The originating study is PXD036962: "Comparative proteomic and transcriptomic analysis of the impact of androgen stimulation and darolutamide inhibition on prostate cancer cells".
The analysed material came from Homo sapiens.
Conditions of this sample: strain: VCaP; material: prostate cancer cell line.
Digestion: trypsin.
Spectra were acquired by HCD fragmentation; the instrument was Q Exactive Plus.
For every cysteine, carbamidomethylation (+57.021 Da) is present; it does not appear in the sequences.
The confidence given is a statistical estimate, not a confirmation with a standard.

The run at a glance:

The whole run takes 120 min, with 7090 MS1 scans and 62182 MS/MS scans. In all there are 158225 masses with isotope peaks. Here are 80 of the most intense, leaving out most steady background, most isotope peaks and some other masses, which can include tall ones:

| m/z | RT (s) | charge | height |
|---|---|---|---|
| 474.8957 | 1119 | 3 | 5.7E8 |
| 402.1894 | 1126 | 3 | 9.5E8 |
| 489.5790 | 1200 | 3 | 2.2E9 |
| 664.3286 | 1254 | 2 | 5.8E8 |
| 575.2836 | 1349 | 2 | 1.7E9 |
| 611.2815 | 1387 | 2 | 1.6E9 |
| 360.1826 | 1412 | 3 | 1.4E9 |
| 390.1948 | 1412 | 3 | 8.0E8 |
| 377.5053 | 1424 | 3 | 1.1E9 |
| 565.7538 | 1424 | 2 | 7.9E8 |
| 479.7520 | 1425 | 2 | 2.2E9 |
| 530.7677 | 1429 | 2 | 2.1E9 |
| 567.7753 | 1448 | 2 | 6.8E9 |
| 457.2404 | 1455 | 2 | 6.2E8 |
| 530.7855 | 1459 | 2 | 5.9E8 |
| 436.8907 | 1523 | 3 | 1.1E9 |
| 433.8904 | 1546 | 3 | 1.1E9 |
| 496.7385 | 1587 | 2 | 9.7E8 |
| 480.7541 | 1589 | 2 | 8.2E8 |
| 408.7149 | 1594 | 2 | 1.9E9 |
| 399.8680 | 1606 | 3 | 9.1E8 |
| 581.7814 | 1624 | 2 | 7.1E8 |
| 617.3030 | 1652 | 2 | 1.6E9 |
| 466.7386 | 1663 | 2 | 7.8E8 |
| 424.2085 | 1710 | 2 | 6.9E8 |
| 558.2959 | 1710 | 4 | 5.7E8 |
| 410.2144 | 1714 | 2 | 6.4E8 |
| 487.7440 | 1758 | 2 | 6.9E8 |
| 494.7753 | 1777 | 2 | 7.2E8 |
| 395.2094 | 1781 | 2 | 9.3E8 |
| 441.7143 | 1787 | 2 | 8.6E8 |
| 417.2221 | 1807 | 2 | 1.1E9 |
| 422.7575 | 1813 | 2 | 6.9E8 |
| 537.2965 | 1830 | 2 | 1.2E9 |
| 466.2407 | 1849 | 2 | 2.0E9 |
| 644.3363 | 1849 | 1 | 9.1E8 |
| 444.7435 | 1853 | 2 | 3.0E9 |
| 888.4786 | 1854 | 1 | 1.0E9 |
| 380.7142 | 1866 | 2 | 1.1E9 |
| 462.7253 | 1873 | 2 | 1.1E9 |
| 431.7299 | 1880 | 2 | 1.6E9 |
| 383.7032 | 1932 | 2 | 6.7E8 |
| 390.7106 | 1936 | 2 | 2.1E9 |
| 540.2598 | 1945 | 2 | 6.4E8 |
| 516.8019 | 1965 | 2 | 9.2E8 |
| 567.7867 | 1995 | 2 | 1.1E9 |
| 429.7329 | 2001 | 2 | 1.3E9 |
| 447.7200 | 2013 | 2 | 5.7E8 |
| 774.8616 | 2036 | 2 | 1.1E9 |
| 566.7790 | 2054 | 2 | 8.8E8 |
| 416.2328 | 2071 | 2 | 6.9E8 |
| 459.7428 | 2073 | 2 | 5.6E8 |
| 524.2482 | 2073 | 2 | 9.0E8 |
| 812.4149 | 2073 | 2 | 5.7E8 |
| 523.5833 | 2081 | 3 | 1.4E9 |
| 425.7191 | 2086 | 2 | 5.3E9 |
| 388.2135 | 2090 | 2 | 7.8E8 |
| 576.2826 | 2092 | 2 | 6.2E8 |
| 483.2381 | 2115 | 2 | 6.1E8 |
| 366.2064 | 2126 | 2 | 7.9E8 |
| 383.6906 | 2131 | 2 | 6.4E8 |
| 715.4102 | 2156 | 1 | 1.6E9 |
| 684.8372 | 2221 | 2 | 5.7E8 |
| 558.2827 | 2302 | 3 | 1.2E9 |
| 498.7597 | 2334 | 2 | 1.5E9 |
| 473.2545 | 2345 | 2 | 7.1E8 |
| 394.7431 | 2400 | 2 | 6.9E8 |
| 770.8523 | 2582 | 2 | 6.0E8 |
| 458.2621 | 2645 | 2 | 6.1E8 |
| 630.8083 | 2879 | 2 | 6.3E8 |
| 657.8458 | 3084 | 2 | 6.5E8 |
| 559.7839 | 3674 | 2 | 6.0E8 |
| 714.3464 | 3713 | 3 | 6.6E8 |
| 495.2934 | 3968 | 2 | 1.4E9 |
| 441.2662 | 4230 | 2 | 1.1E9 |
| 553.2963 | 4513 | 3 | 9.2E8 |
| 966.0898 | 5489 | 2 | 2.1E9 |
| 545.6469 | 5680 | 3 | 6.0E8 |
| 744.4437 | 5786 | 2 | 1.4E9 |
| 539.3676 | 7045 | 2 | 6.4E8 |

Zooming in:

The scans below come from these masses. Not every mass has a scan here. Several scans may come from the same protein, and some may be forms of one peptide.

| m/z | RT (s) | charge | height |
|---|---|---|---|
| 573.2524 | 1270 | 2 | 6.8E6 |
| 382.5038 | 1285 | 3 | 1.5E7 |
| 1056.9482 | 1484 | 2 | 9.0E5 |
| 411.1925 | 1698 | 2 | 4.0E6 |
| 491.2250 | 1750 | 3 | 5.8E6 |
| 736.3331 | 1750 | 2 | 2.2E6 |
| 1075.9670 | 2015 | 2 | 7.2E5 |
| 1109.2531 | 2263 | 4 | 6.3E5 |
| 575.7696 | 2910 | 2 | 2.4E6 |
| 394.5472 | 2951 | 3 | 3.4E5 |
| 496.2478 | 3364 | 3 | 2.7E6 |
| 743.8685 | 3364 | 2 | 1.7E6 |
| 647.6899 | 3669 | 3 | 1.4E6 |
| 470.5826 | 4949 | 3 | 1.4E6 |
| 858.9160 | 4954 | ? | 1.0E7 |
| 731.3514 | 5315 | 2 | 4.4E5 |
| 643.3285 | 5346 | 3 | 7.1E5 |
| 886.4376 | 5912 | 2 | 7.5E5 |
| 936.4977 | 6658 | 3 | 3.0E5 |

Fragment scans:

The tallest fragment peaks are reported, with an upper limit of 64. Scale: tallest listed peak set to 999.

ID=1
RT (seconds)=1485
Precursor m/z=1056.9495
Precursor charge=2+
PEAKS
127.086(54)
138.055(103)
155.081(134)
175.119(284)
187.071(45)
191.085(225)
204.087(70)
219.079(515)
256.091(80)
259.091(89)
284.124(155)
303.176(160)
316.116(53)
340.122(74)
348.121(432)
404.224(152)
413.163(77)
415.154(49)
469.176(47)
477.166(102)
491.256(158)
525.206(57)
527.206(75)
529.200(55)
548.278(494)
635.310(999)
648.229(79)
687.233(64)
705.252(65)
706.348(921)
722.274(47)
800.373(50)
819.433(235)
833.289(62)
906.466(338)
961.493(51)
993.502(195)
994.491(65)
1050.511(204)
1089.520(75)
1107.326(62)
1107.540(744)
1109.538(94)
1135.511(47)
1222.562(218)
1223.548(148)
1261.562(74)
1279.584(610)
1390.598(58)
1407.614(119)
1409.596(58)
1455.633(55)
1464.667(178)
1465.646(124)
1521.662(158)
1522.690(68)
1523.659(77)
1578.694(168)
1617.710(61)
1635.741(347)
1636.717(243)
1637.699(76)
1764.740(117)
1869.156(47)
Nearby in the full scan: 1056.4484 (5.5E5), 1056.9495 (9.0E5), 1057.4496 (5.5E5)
Explained peaks: 155.081 b2-CH4SO | 175.119 y1 | 187.071 int EG | 191.085 a2 | 219.079 b2 | 259.091 int EE | 284.124 b3-CH4SO | 303.176 y2 | 316.116 int EEG | 348.121 b3 | 404.224 y3 | 413.163 b4-CH4SO | 477.166 b4 | 491.256 y4 | 527.206 b6-CH4SO | 548.278 y5 | 635.310 y6 | 648.229 b7 | 687.233 b8-H2O | 705.252 b8 | 706.348 y7 | 819.433 y8 | 906.466 y9 | 993.502 y10 | 1050.511 y11 | 1089.520 y12-H2O | 1107.540 y12 | 1222.562 y13 | 1261.562 y14-H2O | 1279.584 y14 | 1464.667 y16 | 1578.694 y18 | 1617.710 y19-H2O | 1635.741 y19
Likeliest peptide: M(ox)AEEGGGGQGDGGSSLASGSTQR with an M+1 precursor (firm, 99%)
From: F-box only protein 28 (FBXO28, Q9NVF7)

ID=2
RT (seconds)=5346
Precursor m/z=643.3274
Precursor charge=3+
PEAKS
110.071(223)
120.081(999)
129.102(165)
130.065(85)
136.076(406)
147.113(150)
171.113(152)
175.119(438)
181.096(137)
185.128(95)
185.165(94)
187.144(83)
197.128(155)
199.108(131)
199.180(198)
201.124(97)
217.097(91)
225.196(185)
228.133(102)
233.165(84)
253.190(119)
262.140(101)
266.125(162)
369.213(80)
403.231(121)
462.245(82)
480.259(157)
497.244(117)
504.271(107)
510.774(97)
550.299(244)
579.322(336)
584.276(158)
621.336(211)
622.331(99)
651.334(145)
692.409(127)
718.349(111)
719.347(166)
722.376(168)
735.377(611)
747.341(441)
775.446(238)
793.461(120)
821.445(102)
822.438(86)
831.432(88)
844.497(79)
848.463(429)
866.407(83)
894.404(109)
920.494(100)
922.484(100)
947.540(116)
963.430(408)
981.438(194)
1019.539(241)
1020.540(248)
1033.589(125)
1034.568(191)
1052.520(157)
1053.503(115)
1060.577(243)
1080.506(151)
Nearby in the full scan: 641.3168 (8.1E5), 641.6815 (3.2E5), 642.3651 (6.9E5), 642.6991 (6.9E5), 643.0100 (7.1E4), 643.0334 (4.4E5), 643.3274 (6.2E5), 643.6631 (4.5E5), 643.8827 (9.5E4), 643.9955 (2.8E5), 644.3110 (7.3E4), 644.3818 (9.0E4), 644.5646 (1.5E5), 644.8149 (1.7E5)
Explained peaks: 120.081 immonium F | 136.076 immonium Y | 175.119 y1 | 228.133 int LN | 403.231 y3 | 497.244 b4 | 550.299 y4 | 584.276 b5 | 621.336 y5 | 718.349 y6-NH3 | 719.347 a6 | 735.377 y6 | 747.341 b6 | 831.432 y7-NH3 | 848.463 y7 | 894.404 b7 | 947.540 y8 | 963.430 b8-H2O | 981.438 b8 | 1034.568 y9 | 1052.520 a9 | 1080.506 b9
Likeliest peptide: RQPDSYFSVLNAFIDR (firm, 99%)
From: Cysteine protease ATG4B (ATG4B, Q9Y4P1)
Probably co-isolated: HQTLVLTLPTVAFLEDK, 3+, precursor 642.36. Ions: 147.113 y1 | 262.140 y2 | 266.125 b2 | 480.259 b4 | 579.322 b5 | 651.334 y5 | 692.409 b6 | 722.376 y6 | 793.461 b7 | 821.445 y7 | 922.484 y8 | 1019.539 y9

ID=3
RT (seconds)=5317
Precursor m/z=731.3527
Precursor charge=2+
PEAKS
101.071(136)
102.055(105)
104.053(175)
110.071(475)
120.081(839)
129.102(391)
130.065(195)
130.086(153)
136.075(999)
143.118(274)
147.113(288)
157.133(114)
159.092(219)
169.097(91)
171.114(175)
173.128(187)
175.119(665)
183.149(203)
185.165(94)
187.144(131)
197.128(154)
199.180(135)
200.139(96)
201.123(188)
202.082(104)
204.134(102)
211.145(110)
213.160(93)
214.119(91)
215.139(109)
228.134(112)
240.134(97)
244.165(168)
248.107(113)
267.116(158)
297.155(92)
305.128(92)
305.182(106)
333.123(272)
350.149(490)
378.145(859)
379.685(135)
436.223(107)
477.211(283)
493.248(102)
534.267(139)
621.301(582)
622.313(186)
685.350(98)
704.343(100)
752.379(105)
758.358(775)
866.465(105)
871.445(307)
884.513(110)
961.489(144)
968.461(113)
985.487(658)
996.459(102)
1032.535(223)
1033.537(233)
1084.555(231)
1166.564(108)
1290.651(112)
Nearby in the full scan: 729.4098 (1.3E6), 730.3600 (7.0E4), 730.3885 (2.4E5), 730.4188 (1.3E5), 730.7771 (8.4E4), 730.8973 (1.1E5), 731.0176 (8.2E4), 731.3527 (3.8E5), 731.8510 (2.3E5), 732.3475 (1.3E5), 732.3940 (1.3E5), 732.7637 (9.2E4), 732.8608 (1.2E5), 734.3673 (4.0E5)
Explained peaks: 104.053 immonium M | 110.071 immonium H | 136.075 immonium Y | 159.092 immonium W | 173.128 int SL-CO | 175.119 y1 | 200.139 int NL-CO | 201.123 int SL | 214.119 int VN | 228.134 int NL | 350.149 a2 | 378.145 b2 | 379.685 y6^2 | 436.223 y7^2 | 477.211 b3 | 493.248 y8^2 | 534.267 y4 | 621.301 y5 | 704.343 b5 | 758.358 y6 | 871.445 y7 | 968.461 y8-NH3 | 985.487 y8 | 1084.555 y9
Likeliest peptide: (fo)-WYVNLHSLMDR (good, 90%)
From: Endonuclease domain-containing 1 protein (ENDOD1, O94919)

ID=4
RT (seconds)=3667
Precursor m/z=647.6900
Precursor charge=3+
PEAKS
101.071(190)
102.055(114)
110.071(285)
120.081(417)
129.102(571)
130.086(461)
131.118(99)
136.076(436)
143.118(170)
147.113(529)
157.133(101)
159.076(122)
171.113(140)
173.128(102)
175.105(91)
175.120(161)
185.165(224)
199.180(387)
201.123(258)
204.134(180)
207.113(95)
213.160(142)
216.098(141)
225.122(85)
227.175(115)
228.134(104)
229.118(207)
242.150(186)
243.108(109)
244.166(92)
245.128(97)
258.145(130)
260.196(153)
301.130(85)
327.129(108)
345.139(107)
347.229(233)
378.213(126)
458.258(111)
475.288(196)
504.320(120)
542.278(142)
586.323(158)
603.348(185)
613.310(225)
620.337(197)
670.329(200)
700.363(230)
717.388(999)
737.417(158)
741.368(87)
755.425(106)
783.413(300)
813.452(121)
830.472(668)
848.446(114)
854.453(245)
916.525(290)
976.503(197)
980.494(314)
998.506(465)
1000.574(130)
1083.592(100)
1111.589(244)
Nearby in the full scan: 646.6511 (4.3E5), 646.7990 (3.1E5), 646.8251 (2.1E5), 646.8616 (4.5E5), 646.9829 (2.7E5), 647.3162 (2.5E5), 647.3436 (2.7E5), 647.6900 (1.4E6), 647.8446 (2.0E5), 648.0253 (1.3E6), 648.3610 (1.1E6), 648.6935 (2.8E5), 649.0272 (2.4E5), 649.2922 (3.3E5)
Explained peaks: 101.071 immonium Q | 110.071 immonium H | 129.102 y1-H2O | 130.086 y1-NH3 | 136.076 immonium Y | 143.118 int GL-CO | 147.113 y1 | 159.076 int AS | 171.113 int GL | 173.128 int SL-CO | 199.180 int LL-CO | 201.123 int SL | 216.098 int QS | 225.122 b2-NH3 | 227.175 int LL | 228.134 int LN | 242.150 b2 | 243.108 int NQ | 258.145 int SGL | 260.196 y2 | 301.130 int YH | 347.229 y3 | 458.258 y4-NH3 | 475.288 y4 | 542.278 b4 | 586.323 y5-NH3 | 603.348 y5 | 613.310 b5 | 670.329 b6 | 700.363 y6-NH3 | 717.388 y6 | 755.425 a7 | 783.413 b7 | 813.452 y7-NH3 | 830.472 y7 | 854.453 b8 | 980.494 b10-H2O | 998.506 b10 | 1000.574 y9 | 1083.592 a11 | 1111.589 b11
Likeliest peptide: LQYHAGLASGLLNQQSLK (firm, 99%)
From: Mediator of RNA polymerase II transcription subunit 27 (MED27, Q6P2C8)

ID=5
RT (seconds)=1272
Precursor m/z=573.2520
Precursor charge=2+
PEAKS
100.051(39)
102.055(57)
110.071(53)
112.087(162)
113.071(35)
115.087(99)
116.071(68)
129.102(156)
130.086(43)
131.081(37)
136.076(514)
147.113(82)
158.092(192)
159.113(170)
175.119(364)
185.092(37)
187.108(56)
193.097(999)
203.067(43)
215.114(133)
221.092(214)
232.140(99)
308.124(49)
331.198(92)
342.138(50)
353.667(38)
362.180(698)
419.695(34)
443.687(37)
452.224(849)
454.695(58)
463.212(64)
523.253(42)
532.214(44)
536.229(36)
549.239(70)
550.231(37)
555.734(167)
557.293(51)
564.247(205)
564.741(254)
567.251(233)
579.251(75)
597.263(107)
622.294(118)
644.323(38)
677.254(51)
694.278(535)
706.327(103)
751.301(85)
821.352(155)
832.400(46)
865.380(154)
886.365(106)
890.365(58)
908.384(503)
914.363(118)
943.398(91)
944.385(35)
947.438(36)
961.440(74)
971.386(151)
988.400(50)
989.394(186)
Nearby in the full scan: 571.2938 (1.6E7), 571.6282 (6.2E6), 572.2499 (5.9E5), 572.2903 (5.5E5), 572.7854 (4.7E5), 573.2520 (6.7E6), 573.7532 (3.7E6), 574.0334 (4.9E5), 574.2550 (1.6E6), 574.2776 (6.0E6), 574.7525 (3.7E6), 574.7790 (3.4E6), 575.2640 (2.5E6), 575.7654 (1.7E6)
Explained peaks: 112.087 immonium R-NH3 | 136.076 immonium Y | 158.092 y1-NH3 | 175.119 y1 | 193.097 a2 | 203.067 int SD | 215.114 y2-NH3 | 221.092 b2 | 232.140 y2 | 308.124 b3 | 353.667 y6-NH3^2 | 362.180 y6^2 | 419.695 y7^2 | 452.224 y4 | 454.695 y8-NH3^2 | 463.212 y8^2 | 536.229 y9-NH3^2 | 549.239 y5-H2O | 564.247 p-H2O^2 | 564.741 p-NH3^2 | 567.251 y5 | 579.251 b5 | 677.254 b6-NH3 | 694.278 b6 | 706.327 y6-NH3 | 751.301 b7 | 821.352 y7-NH3 | 886.365 a8 | 908.384 y8-NH3 | 914.363 b8 | 971.386 b9
Likeliest peptide: GYSDRDGYGR (firm, 99%)
From: RNA-binding motif protein, X chromosome (RBMX, P38159)

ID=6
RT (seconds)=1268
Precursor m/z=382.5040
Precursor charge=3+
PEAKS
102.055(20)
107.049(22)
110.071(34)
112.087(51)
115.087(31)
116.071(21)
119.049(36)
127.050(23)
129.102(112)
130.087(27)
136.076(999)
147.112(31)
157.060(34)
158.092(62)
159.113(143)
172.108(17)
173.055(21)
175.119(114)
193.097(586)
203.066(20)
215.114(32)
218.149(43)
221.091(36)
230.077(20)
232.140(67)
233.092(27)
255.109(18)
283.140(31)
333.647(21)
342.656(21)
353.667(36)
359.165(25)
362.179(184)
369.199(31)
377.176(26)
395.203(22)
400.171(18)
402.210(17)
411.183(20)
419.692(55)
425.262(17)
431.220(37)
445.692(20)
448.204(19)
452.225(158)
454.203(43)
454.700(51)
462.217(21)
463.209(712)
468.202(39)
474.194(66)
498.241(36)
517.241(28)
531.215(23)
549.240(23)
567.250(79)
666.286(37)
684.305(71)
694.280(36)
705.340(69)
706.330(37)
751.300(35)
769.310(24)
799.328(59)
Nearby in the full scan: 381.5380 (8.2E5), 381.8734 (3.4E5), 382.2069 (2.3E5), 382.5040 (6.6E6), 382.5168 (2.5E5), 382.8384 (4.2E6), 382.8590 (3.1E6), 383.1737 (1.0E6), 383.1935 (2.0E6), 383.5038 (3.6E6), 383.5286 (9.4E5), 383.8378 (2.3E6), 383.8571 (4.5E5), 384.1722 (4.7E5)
Same neutral mass as scan 5, at another charge and at about the same time. Shared peaks include that scan's b7, y1, y2, y4, y5, y6^2, y7^2 and y8^2.
Explained peaks: 112.087 immonium R-NH3 | 136.076 immonium Y | 158.092 y1-NH3 | 173.055 int DG | 175.119 y1 | 193.097 a2 | 203.066 int SD | 215.114 y2-NH3 | 221.091 b2 | 232.140 y2 | 353.667 y6-NH3^2 | 359.165 int SDR | 362.179 y6^2 | 395.203 y3 | 411.183 y7-NH3^2 | 419.692 y7^2 | 452.225 y4 | 454.203 y8-H2O^2 | 454.700 y8-NH3^2 | 463.209 y8^2 | 474.194 int SDRD | 549.240 y5-H2O | 567.250 y5 | 666.286 a6 | 694.280 b6 | 705.340 y6-H2O | 706.330 y6-NH3 | 751.300 b7
Likeliest peptide: GYSDRDGYGR (firm, 99%)
From: RNA-binding motif protein, X chromosome (RBMX, P38159)

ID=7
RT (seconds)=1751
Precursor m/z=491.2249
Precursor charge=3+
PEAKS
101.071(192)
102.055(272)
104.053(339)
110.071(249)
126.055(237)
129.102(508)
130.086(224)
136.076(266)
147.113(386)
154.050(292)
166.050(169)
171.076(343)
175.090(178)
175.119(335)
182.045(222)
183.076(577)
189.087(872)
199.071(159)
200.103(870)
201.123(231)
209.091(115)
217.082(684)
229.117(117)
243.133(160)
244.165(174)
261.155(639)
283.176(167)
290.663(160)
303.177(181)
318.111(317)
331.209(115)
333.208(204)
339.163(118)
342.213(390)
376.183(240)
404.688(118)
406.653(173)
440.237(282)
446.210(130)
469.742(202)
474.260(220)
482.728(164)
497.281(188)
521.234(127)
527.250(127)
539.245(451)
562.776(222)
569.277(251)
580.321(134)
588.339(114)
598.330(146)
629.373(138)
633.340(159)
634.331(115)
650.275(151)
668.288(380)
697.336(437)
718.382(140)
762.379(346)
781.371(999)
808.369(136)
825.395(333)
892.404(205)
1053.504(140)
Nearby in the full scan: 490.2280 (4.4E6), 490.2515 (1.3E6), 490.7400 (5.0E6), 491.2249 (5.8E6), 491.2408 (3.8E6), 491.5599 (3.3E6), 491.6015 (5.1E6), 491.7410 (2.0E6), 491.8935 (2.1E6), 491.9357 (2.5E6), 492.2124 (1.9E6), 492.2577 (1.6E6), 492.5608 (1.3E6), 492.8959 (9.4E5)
Explained peaks: 101.071 immonium Q | 102.055 immonium E | 104.053 immonium M | 110.071 immonium H | 175.119 y1 | 189.087 a2 | 199.071 b2-H2O | 217.082 b2 | 303.177 y2 | 318.111 int MAD | 404.688 y6-NH3^2 | 440.237 y3 | 469.742 y7^2 | 562.776 y9^2 | 569.277 y4 | 697.336 y5 | 808.369 y6-NH3 | 825.395 y6 | 1053.504 y8
Likeliest peptide: SEMADLQQEHQR (firm, 99%)
From: Kinesin-like protein KIF3A (KIF3A, Q9Y496)

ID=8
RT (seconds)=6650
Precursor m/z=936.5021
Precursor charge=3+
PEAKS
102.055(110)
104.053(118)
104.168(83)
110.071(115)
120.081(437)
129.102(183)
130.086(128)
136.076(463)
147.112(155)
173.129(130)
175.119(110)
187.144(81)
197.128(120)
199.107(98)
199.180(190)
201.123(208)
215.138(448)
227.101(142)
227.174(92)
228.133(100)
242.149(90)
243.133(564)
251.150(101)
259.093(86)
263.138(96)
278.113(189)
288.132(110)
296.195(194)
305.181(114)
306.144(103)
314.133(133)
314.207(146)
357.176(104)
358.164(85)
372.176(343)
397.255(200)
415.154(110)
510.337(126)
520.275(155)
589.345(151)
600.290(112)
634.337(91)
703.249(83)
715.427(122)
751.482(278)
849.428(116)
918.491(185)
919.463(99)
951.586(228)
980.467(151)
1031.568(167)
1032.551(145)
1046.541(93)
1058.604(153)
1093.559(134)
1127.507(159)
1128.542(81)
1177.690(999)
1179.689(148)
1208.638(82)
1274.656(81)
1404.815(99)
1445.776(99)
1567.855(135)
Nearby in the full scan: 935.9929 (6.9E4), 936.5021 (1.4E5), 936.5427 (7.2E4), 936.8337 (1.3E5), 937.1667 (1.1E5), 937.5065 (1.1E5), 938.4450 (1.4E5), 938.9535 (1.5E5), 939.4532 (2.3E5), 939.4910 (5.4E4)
Explained peaks: 102.055 immonium E | 110.071 immonium H | 129.102 y1-H2O | 130.086 y1-NH3 | 136.076 immonium Y | 147.112 y1 | 173.129 int SI-CO | 199.107 int PE-CO | 199.180 int LL-CO | 201.123 int SI | 215.138 a2 | 227.101 int PE | 227.174 int LL | 228.133 int NL | 242.149 int IGA | 243.133 b2 | 251.150 int LH | 259.093 int EE | 278.113 int YN | 314.133 int PES | 357.176 int NEI | 372.176 b3 | 397.255 y3 | 415.154 int GNNE | 510.337 y4 | 589.345 y11^2 | 600.290 b5 | 751.482 y7 | 951.586 y9 | 980.467 b9-H2O | 1127.507 b10 | 1177.690 y11 | 1274.656 b23^2 | 1404.815 y13
Likeliest peptide: LEELDLGNNEIYNLPESIGALLHLK (firm, 99%)
From: Leucine-rich repeat-containing protein 1 (LRRC1, Q9BTT6)

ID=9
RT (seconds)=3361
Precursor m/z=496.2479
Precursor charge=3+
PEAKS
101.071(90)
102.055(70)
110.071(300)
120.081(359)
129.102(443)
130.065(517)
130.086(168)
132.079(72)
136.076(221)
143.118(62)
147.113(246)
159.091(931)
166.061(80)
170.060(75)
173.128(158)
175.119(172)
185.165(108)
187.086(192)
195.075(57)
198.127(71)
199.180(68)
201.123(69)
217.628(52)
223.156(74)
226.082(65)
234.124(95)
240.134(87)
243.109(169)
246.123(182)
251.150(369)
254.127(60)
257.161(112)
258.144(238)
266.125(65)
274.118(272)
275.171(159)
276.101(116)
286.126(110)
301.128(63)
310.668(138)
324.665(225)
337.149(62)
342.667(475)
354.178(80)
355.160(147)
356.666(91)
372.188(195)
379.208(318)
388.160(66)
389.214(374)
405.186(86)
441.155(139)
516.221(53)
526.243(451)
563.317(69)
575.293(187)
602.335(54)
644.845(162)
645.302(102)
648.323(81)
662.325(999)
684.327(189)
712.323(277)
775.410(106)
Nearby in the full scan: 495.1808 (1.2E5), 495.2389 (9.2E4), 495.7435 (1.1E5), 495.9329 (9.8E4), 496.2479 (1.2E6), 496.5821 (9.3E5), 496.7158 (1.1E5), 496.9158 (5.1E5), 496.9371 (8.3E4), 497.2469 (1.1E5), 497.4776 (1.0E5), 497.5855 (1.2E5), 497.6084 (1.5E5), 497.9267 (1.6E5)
Explained peaks: 101.071 immonium Q | 110.071 immonium H | 129.102 y1-H2O | 130.086 y1-NH3 | 147.113 y1 | 159.091 immonium W | 173.128 int LS-CO | 201.123 int LS | 223.156 a2 | 243.109 int NQ | 246.123 int SW-CO | 251.150 b2 | 257.161 y2-H2O | 258.144 y2-NH3 | 266.125 int HQ | 274.118 int SW | 275.171 y2 | 276.101 int QM(ox) | 301.128 int WN | 356.666 b5^2 | 372.188 y3-NH3 | 379.208 b3 | 388.160 int SWN | 389.214 y3 | 516.221 int SWNQ | 526.243 b4 | 575.293 y4 | 645.302 y5-NH3 | 648.323 b5-CH4SO | 662.325 y5 | 684.327 a5 | 712.323 b5 | 775.410 y6
Likeliest peptide: LHQM(ox)WLSWNQK (firm, 99%)
From: Perilipin-3 (PLIN3, O60664)

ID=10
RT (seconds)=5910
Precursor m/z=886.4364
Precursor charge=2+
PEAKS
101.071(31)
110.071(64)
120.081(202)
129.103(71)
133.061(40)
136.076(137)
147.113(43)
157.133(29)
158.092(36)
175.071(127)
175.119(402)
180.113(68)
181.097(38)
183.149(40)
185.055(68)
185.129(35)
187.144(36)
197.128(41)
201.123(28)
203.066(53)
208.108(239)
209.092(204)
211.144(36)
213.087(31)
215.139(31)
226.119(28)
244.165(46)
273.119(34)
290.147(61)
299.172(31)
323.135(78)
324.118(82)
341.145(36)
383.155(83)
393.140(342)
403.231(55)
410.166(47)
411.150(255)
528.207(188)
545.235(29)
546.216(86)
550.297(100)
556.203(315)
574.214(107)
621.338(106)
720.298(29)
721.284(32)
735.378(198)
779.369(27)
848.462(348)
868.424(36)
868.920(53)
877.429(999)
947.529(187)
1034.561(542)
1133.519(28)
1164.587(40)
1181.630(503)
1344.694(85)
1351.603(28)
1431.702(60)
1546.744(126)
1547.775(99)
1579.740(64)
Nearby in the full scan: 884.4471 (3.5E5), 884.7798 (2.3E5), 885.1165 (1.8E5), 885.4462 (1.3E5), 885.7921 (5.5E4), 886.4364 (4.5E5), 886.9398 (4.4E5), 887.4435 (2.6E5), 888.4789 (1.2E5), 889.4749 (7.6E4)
Against scan 2, this peptide measures about 156.10 Da lighter. Shared peaks include that scan's y1, y3, y4, y5, y6, y7, y8 and y9. Shifted by that mass: that scan's b4 to 341.145 (b3 here).
Explained peaks: 101.071 a1 | 120.081 immonium F | 136.076 immonium Y | 158.092 y1-NH3 | 175.071 int DS-CO | 175.119 y1 | 185.055 int DS-H2O | 203.066 int DS | 208.108 b2-H2O | 209.092 b2-NH3 | 213.087 int PD | 226.119 b2 | 273.119 y2-NH3 | 290.147 y2 | 299.172 int LNA | 323.135 b3-H2O | 324.118 b3-NH3 | 341.145 b3 | 403.231 y3 | 410.166 b4-H2O | 411.150 b4-NH3 | 550.297 y4 | 574.214 b5-NH3 | 621.338 y5 | 720.298 b6-H2O | 721.284 b6-NH3 | 735.378 y6 | 848.462 y7 | 877.429 p-H2O^2 | 947.529 y8 | 1034.561 y9 | 1133.519 b10-H2O | 1181.630 y10 | 1344.694 y11 | 1546.744 y13 | 1579.740 b14-H2O
Likeliest peptide: QPDSYFSVLNAFIDR (firm, 99%)
From: Cysteine protease ATG4B (ATG4B, Q9Y4P1)

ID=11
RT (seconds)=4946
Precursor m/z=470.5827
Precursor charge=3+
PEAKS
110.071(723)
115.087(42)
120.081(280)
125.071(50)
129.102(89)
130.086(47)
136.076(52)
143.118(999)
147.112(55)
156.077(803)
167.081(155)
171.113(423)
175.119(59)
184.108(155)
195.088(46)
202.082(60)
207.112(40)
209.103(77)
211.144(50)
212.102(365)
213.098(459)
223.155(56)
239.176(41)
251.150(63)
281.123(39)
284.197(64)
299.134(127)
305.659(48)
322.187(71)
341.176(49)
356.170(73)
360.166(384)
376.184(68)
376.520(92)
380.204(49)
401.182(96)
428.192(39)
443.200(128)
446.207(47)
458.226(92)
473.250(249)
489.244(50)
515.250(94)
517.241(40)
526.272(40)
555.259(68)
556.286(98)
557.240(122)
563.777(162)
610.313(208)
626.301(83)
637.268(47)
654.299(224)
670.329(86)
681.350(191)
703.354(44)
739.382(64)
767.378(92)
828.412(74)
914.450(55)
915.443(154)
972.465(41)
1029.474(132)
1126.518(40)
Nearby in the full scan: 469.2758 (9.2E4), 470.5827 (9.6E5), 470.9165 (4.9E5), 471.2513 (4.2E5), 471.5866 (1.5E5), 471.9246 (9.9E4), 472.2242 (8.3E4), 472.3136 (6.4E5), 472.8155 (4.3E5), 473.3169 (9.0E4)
Explained peaks: 110.071 immonium H | 120.081 immonium F | 143.118 a2 | 156.077 y1 | 171.113 b2 | 184.108 int PN-CO | 195.088 y2-H2O | 202.082 int NS | 209.103 int AH | 211.144 int IP | 212.102 int PN | 213.098 y2 | 223.155 int HI-CO | 251.150 int HI | 281.123 int PNS-H2O | 284.197 b3 | 299.134 int PNS | 305.659 y5^2 | 322.187 int AHI | 341.176 y6^2 | 356.170 int FAH | 360.166 y3 | 376.184 y10^3 | 376.520 y10^3 iso1 | 443.200 int SFAH | 458.226 y8^2 | 473.250 y4 | 515.250 y9^2 | 517.241 int PNSFA | 555.259 y10-NH3^2 | 563.777 y10^2 | 610.313 y5 | 654.299 int PNSFAH | 681.350 y6 | 828.412 y7 | 915.443 y8 | 1029.474 y9
Likeliest peptide: GIIPNSFAHIFGH (firm, 99%)
From: Kinesin-like protein KIF3A (KIF3A, Q9Y496)

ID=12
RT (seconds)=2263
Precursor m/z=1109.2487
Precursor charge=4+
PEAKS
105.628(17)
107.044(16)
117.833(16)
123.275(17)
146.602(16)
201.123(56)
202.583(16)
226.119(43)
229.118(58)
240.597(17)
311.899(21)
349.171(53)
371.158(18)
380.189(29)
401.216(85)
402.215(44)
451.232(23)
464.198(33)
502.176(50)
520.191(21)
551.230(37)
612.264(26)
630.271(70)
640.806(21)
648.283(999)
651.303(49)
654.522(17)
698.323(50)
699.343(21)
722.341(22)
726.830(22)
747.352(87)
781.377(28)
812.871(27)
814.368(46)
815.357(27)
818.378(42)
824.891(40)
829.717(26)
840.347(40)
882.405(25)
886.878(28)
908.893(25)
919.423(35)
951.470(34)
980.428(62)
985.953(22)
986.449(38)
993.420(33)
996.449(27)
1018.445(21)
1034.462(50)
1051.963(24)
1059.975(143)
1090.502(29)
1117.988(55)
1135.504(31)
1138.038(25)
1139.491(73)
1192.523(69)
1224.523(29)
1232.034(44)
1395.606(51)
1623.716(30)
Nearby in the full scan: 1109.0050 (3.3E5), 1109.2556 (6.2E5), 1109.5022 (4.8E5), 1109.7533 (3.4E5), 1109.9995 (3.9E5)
Explained peaks: no assignments
Likeliest peptide: no reliable match

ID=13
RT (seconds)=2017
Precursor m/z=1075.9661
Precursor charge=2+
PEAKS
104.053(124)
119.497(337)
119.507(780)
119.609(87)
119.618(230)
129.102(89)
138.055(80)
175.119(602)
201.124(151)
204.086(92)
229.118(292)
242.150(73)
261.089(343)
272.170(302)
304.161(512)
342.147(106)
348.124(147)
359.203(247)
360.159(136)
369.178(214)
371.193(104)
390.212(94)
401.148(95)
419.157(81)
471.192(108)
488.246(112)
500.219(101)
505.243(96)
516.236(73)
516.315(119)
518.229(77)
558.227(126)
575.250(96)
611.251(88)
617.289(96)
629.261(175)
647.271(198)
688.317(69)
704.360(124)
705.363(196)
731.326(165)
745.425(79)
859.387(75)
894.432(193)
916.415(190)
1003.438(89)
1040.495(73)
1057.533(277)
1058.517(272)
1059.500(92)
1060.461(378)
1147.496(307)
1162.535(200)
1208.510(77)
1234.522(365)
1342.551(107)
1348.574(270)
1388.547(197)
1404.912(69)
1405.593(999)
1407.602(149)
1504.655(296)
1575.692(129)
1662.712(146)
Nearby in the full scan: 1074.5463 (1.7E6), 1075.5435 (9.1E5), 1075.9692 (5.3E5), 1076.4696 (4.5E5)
Explained peaks: 104.053 immonium M | 175.119 y1 | 201.124 a2 | 229.118 b2 | 261.089 int ME | 272.170 y2 | 342.147 b3-H2O | 348.124 int MES | 359.203 y3 | 360.159 b3 | 419.157 int MESA | 471.192 b4-H2O | 488.246 y4 | 558.227 b5-H2O | 617.289 y5 | 629.261 b6-H2O | 647.271 b6 | 731.326 y6 | 859.387 y7 | 916.415 y8 | 1003.438 y9 | 1060.461 y10 | 1147.496 y11 | 1234.522 y12 | 1348.574 y13 | 1388.547 y14-NH3 | 1405.593 y14 | 1504.655 y15 | 1575.692 y16 | 1662.712 y17
Likeliest peptide: EVMESAVGNSSGSGQNEESPR (firm, 99%)
From: F-box only protein 28 (FBXO28, Q9NVF7)

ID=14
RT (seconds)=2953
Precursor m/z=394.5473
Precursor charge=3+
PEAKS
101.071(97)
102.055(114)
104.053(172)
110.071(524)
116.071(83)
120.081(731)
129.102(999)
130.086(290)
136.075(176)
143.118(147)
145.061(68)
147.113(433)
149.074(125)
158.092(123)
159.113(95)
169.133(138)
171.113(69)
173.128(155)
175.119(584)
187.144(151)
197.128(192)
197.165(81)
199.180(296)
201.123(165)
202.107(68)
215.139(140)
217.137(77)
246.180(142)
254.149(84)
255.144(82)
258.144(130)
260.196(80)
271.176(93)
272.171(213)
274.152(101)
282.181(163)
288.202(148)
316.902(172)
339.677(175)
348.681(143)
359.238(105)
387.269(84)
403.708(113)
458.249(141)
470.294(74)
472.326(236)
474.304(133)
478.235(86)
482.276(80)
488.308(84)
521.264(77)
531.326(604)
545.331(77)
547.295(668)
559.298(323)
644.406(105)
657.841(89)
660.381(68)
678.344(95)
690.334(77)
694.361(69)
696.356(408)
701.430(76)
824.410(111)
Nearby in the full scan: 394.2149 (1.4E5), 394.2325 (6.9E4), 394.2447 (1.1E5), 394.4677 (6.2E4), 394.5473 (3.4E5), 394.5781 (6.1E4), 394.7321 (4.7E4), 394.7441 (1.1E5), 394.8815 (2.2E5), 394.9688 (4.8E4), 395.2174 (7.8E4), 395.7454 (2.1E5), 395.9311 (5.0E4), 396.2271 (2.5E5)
Explained peaks: 101.071 immonium Q | 104.053 immonium M | 110.071 immonium H | 158.092 y1-NH3 | 175.119 y1 | 199.180 a2 | 255.144 y2-NH3 | 272.171 y2 | 339.677 y5-H2O^2 | 348.681 y5^2 | 403.708 y6-H2O^2 | 458.249 y3 | 478.235 y7^2 | 559.298 y4 | 678.344 y5-H2O | 696.356 y5 | 824.410 y6
Likeliest peptide: LLMQHTWPR (firm, 99%)
From: TELO2-interacting protein 2 (TTI2, Q6NXR4)

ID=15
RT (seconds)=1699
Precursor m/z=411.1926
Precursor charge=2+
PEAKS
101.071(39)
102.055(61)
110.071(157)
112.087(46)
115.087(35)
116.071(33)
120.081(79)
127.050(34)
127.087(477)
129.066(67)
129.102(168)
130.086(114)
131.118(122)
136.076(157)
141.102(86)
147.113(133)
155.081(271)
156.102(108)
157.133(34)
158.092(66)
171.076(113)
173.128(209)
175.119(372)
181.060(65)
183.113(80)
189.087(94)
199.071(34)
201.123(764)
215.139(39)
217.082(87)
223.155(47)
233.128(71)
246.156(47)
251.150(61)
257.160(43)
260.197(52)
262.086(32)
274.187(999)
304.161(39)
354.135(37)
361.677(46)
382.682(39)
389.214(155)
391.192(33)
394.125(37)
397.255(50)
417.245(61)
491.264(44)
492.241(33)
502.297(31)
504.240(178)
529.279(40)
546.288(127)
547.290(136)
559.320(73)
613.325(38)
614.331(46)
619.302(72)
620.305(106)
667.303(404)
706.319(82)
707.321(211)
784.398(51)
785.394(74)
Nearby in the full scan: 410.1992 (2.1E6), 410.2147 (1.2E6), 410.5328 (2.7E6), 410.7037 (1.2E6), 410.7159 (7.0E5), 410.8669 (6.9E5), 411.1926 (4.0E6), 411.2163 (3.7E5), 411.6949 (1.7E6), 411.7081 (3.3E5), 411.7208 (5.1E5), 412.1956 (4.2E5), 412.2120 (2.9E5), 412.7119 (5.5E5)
Explained peaks: 112.087 immonium R-NH3 | 127.087 a2 | 136.076 immonium Y | 155.081 b2 | 158.092 y1-NH3 | 175.119 y1 | 257.160 y2-NH3 | 274.187 y2 | 382.682 y6^2 | 389.214 y3 | 394.125 int YDD | 504.240 y4 | 667.303 y5
Likeliest peptide: GPYDDVR (firm, 99%)
From: Zinc finger TRAF-type-containing protein 1 (ZFTRAF1, P0DTL6)

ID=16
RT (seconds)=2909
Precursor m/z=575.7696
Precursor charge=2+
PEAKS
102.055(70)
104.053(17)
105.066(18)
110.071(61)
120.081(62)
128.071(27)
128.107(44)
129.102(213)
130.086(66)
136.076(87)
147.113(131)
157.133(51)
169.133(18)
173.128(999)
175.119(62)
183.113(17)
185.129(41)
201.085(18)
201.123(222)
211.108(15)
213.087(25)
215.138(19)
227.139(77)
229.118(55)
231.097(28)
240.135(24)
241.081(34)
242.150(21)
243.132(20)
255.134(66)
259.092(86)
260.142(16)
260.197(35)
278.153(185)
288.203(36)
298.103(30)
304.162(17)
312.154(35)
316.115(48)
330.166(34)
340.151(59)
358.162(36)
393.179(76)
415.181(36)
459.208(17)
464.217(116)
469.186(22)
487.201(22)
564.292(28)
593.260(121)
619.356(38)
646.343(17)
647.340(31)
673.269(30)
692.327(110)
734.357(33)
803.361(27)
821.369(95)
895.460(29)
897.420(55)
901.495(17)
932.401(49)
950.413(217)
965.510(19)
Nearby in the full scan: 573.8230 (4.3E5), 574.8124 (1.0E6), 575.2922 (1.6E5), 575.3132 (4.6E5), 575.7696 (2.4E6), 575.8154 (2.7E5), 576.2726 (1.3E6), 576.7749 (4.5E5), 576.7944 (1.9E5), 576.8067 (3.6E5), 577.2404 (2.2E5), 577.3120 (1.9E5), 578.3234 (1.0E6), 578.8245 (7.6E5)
Explained peaks: 102.055 immonium E | 104.053 immonium M | 129.102 y1-H2O | 130.086 y1-NH3 | 147.113 y1 | 173.128 a2 | 183.113 b2-H2O | 201.085 int EA | 201.123 b2 | 211.108 int EV-H2O | 215.138 int IE-CO | 229.118 int EV | 231.097 int EE-CO | 241.081 int EE-H2O | 243.132 int IE | 259.092 int EE | 260.142 y2-H2O | 278.153 y2 | 298.103 int EAD-H2O | 312.154 b3-H2O | 316.115 int EAD | 330.166 b3 | 340.151 int EEV-H2O | 358.162 int EEV | 393.179 y3 | 415.181 int VEAD | 459.208 b4 | 464.217 y4 | 487.201 int EEVE | 593.260 y5 | 692.327 y6 | 803.361 y7-H2O | 821.369 y7 | 932.401 y8-H2O | 950.413 y8
Likeliest peptide: SIEEVEADMK (firm, 99%)
From: Coiled-coil domain-containing protein 22 (CCDC22, O60826)

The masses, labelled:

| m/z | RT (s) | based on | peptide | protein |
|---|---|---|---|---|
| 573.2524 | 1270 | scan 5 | GYSDRDGYGR | RBMX |
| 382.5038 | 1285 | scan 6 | GYSDRDGYGR | RBMX |
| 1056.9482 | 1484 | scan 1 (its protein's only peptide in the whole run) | M(ox)AEEGGGGQGDGGSSLASGSTQR with an M+1 precursor | FBXO28 (rests on one peptide) |
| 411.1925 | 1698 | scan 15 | GPYDDVR | ZFTRAF1 |
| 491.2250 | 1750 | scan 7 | SEMADLQQEHQR | KIF3A |
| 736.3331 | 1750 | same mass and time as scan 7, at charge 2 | SEMADLQQEHQR | KIF3A |
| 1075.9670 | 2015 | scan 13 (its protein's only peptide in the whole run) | EVMESAVGNSSGSGQNEESPR | FBXO28 (rests on one peptide) |
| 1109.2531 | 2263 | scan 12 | not assigned | - |
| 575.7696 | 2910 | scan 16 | SIEEVEADMK | CCDC22 |
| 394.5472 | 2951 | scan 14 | LLMQHTWPR | TTI2 |
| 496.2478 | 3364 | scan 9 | LHQM(ox)WLSWNQK | PLIN3 |
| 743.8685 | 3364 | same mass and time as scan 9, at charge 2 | LHQM(ox)WLSWNQK | PLIN3 |
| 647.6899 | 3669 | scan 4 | LQYHAGLASGLLNQQSLK | MED27 |
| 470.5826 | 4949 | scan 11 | GIIPNSFAHIFGH | KIF3A |
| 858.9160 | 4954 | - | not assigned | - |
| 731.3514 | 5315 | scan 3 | (fo)-WYVNLHSLMDR | ENDOD1 |
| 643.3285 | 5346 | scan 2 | RQPDSYFSVLNAFIDR | ATG4B |
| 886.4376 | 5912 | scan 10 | QPDSYFSVLNAFIDR | ATG4B |
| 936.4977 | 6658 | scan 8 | LEELDLGNNEIYNLPESIGALLHLK | LRRC1 |

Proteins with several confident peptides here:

- Scans 1 and 13: 2 peptides of F-box only protein 28 (FBXO28, Q9NVF7). These scans cover residues 9-31 and 326-346 of its 368 residues.
- Scans 2 and 10: 2 peptides of Cysteine protease ATG4B (ATG4B, Q9Y4P1). These scans cover residues 103-118 of its 393 residues.
- Scans 7 and 11: 2 peptides of Kinesin-like protein KIF3A (KIF3A, Q9Y496). These scans cover residues 121-133 and 558-569 of its 699 residues.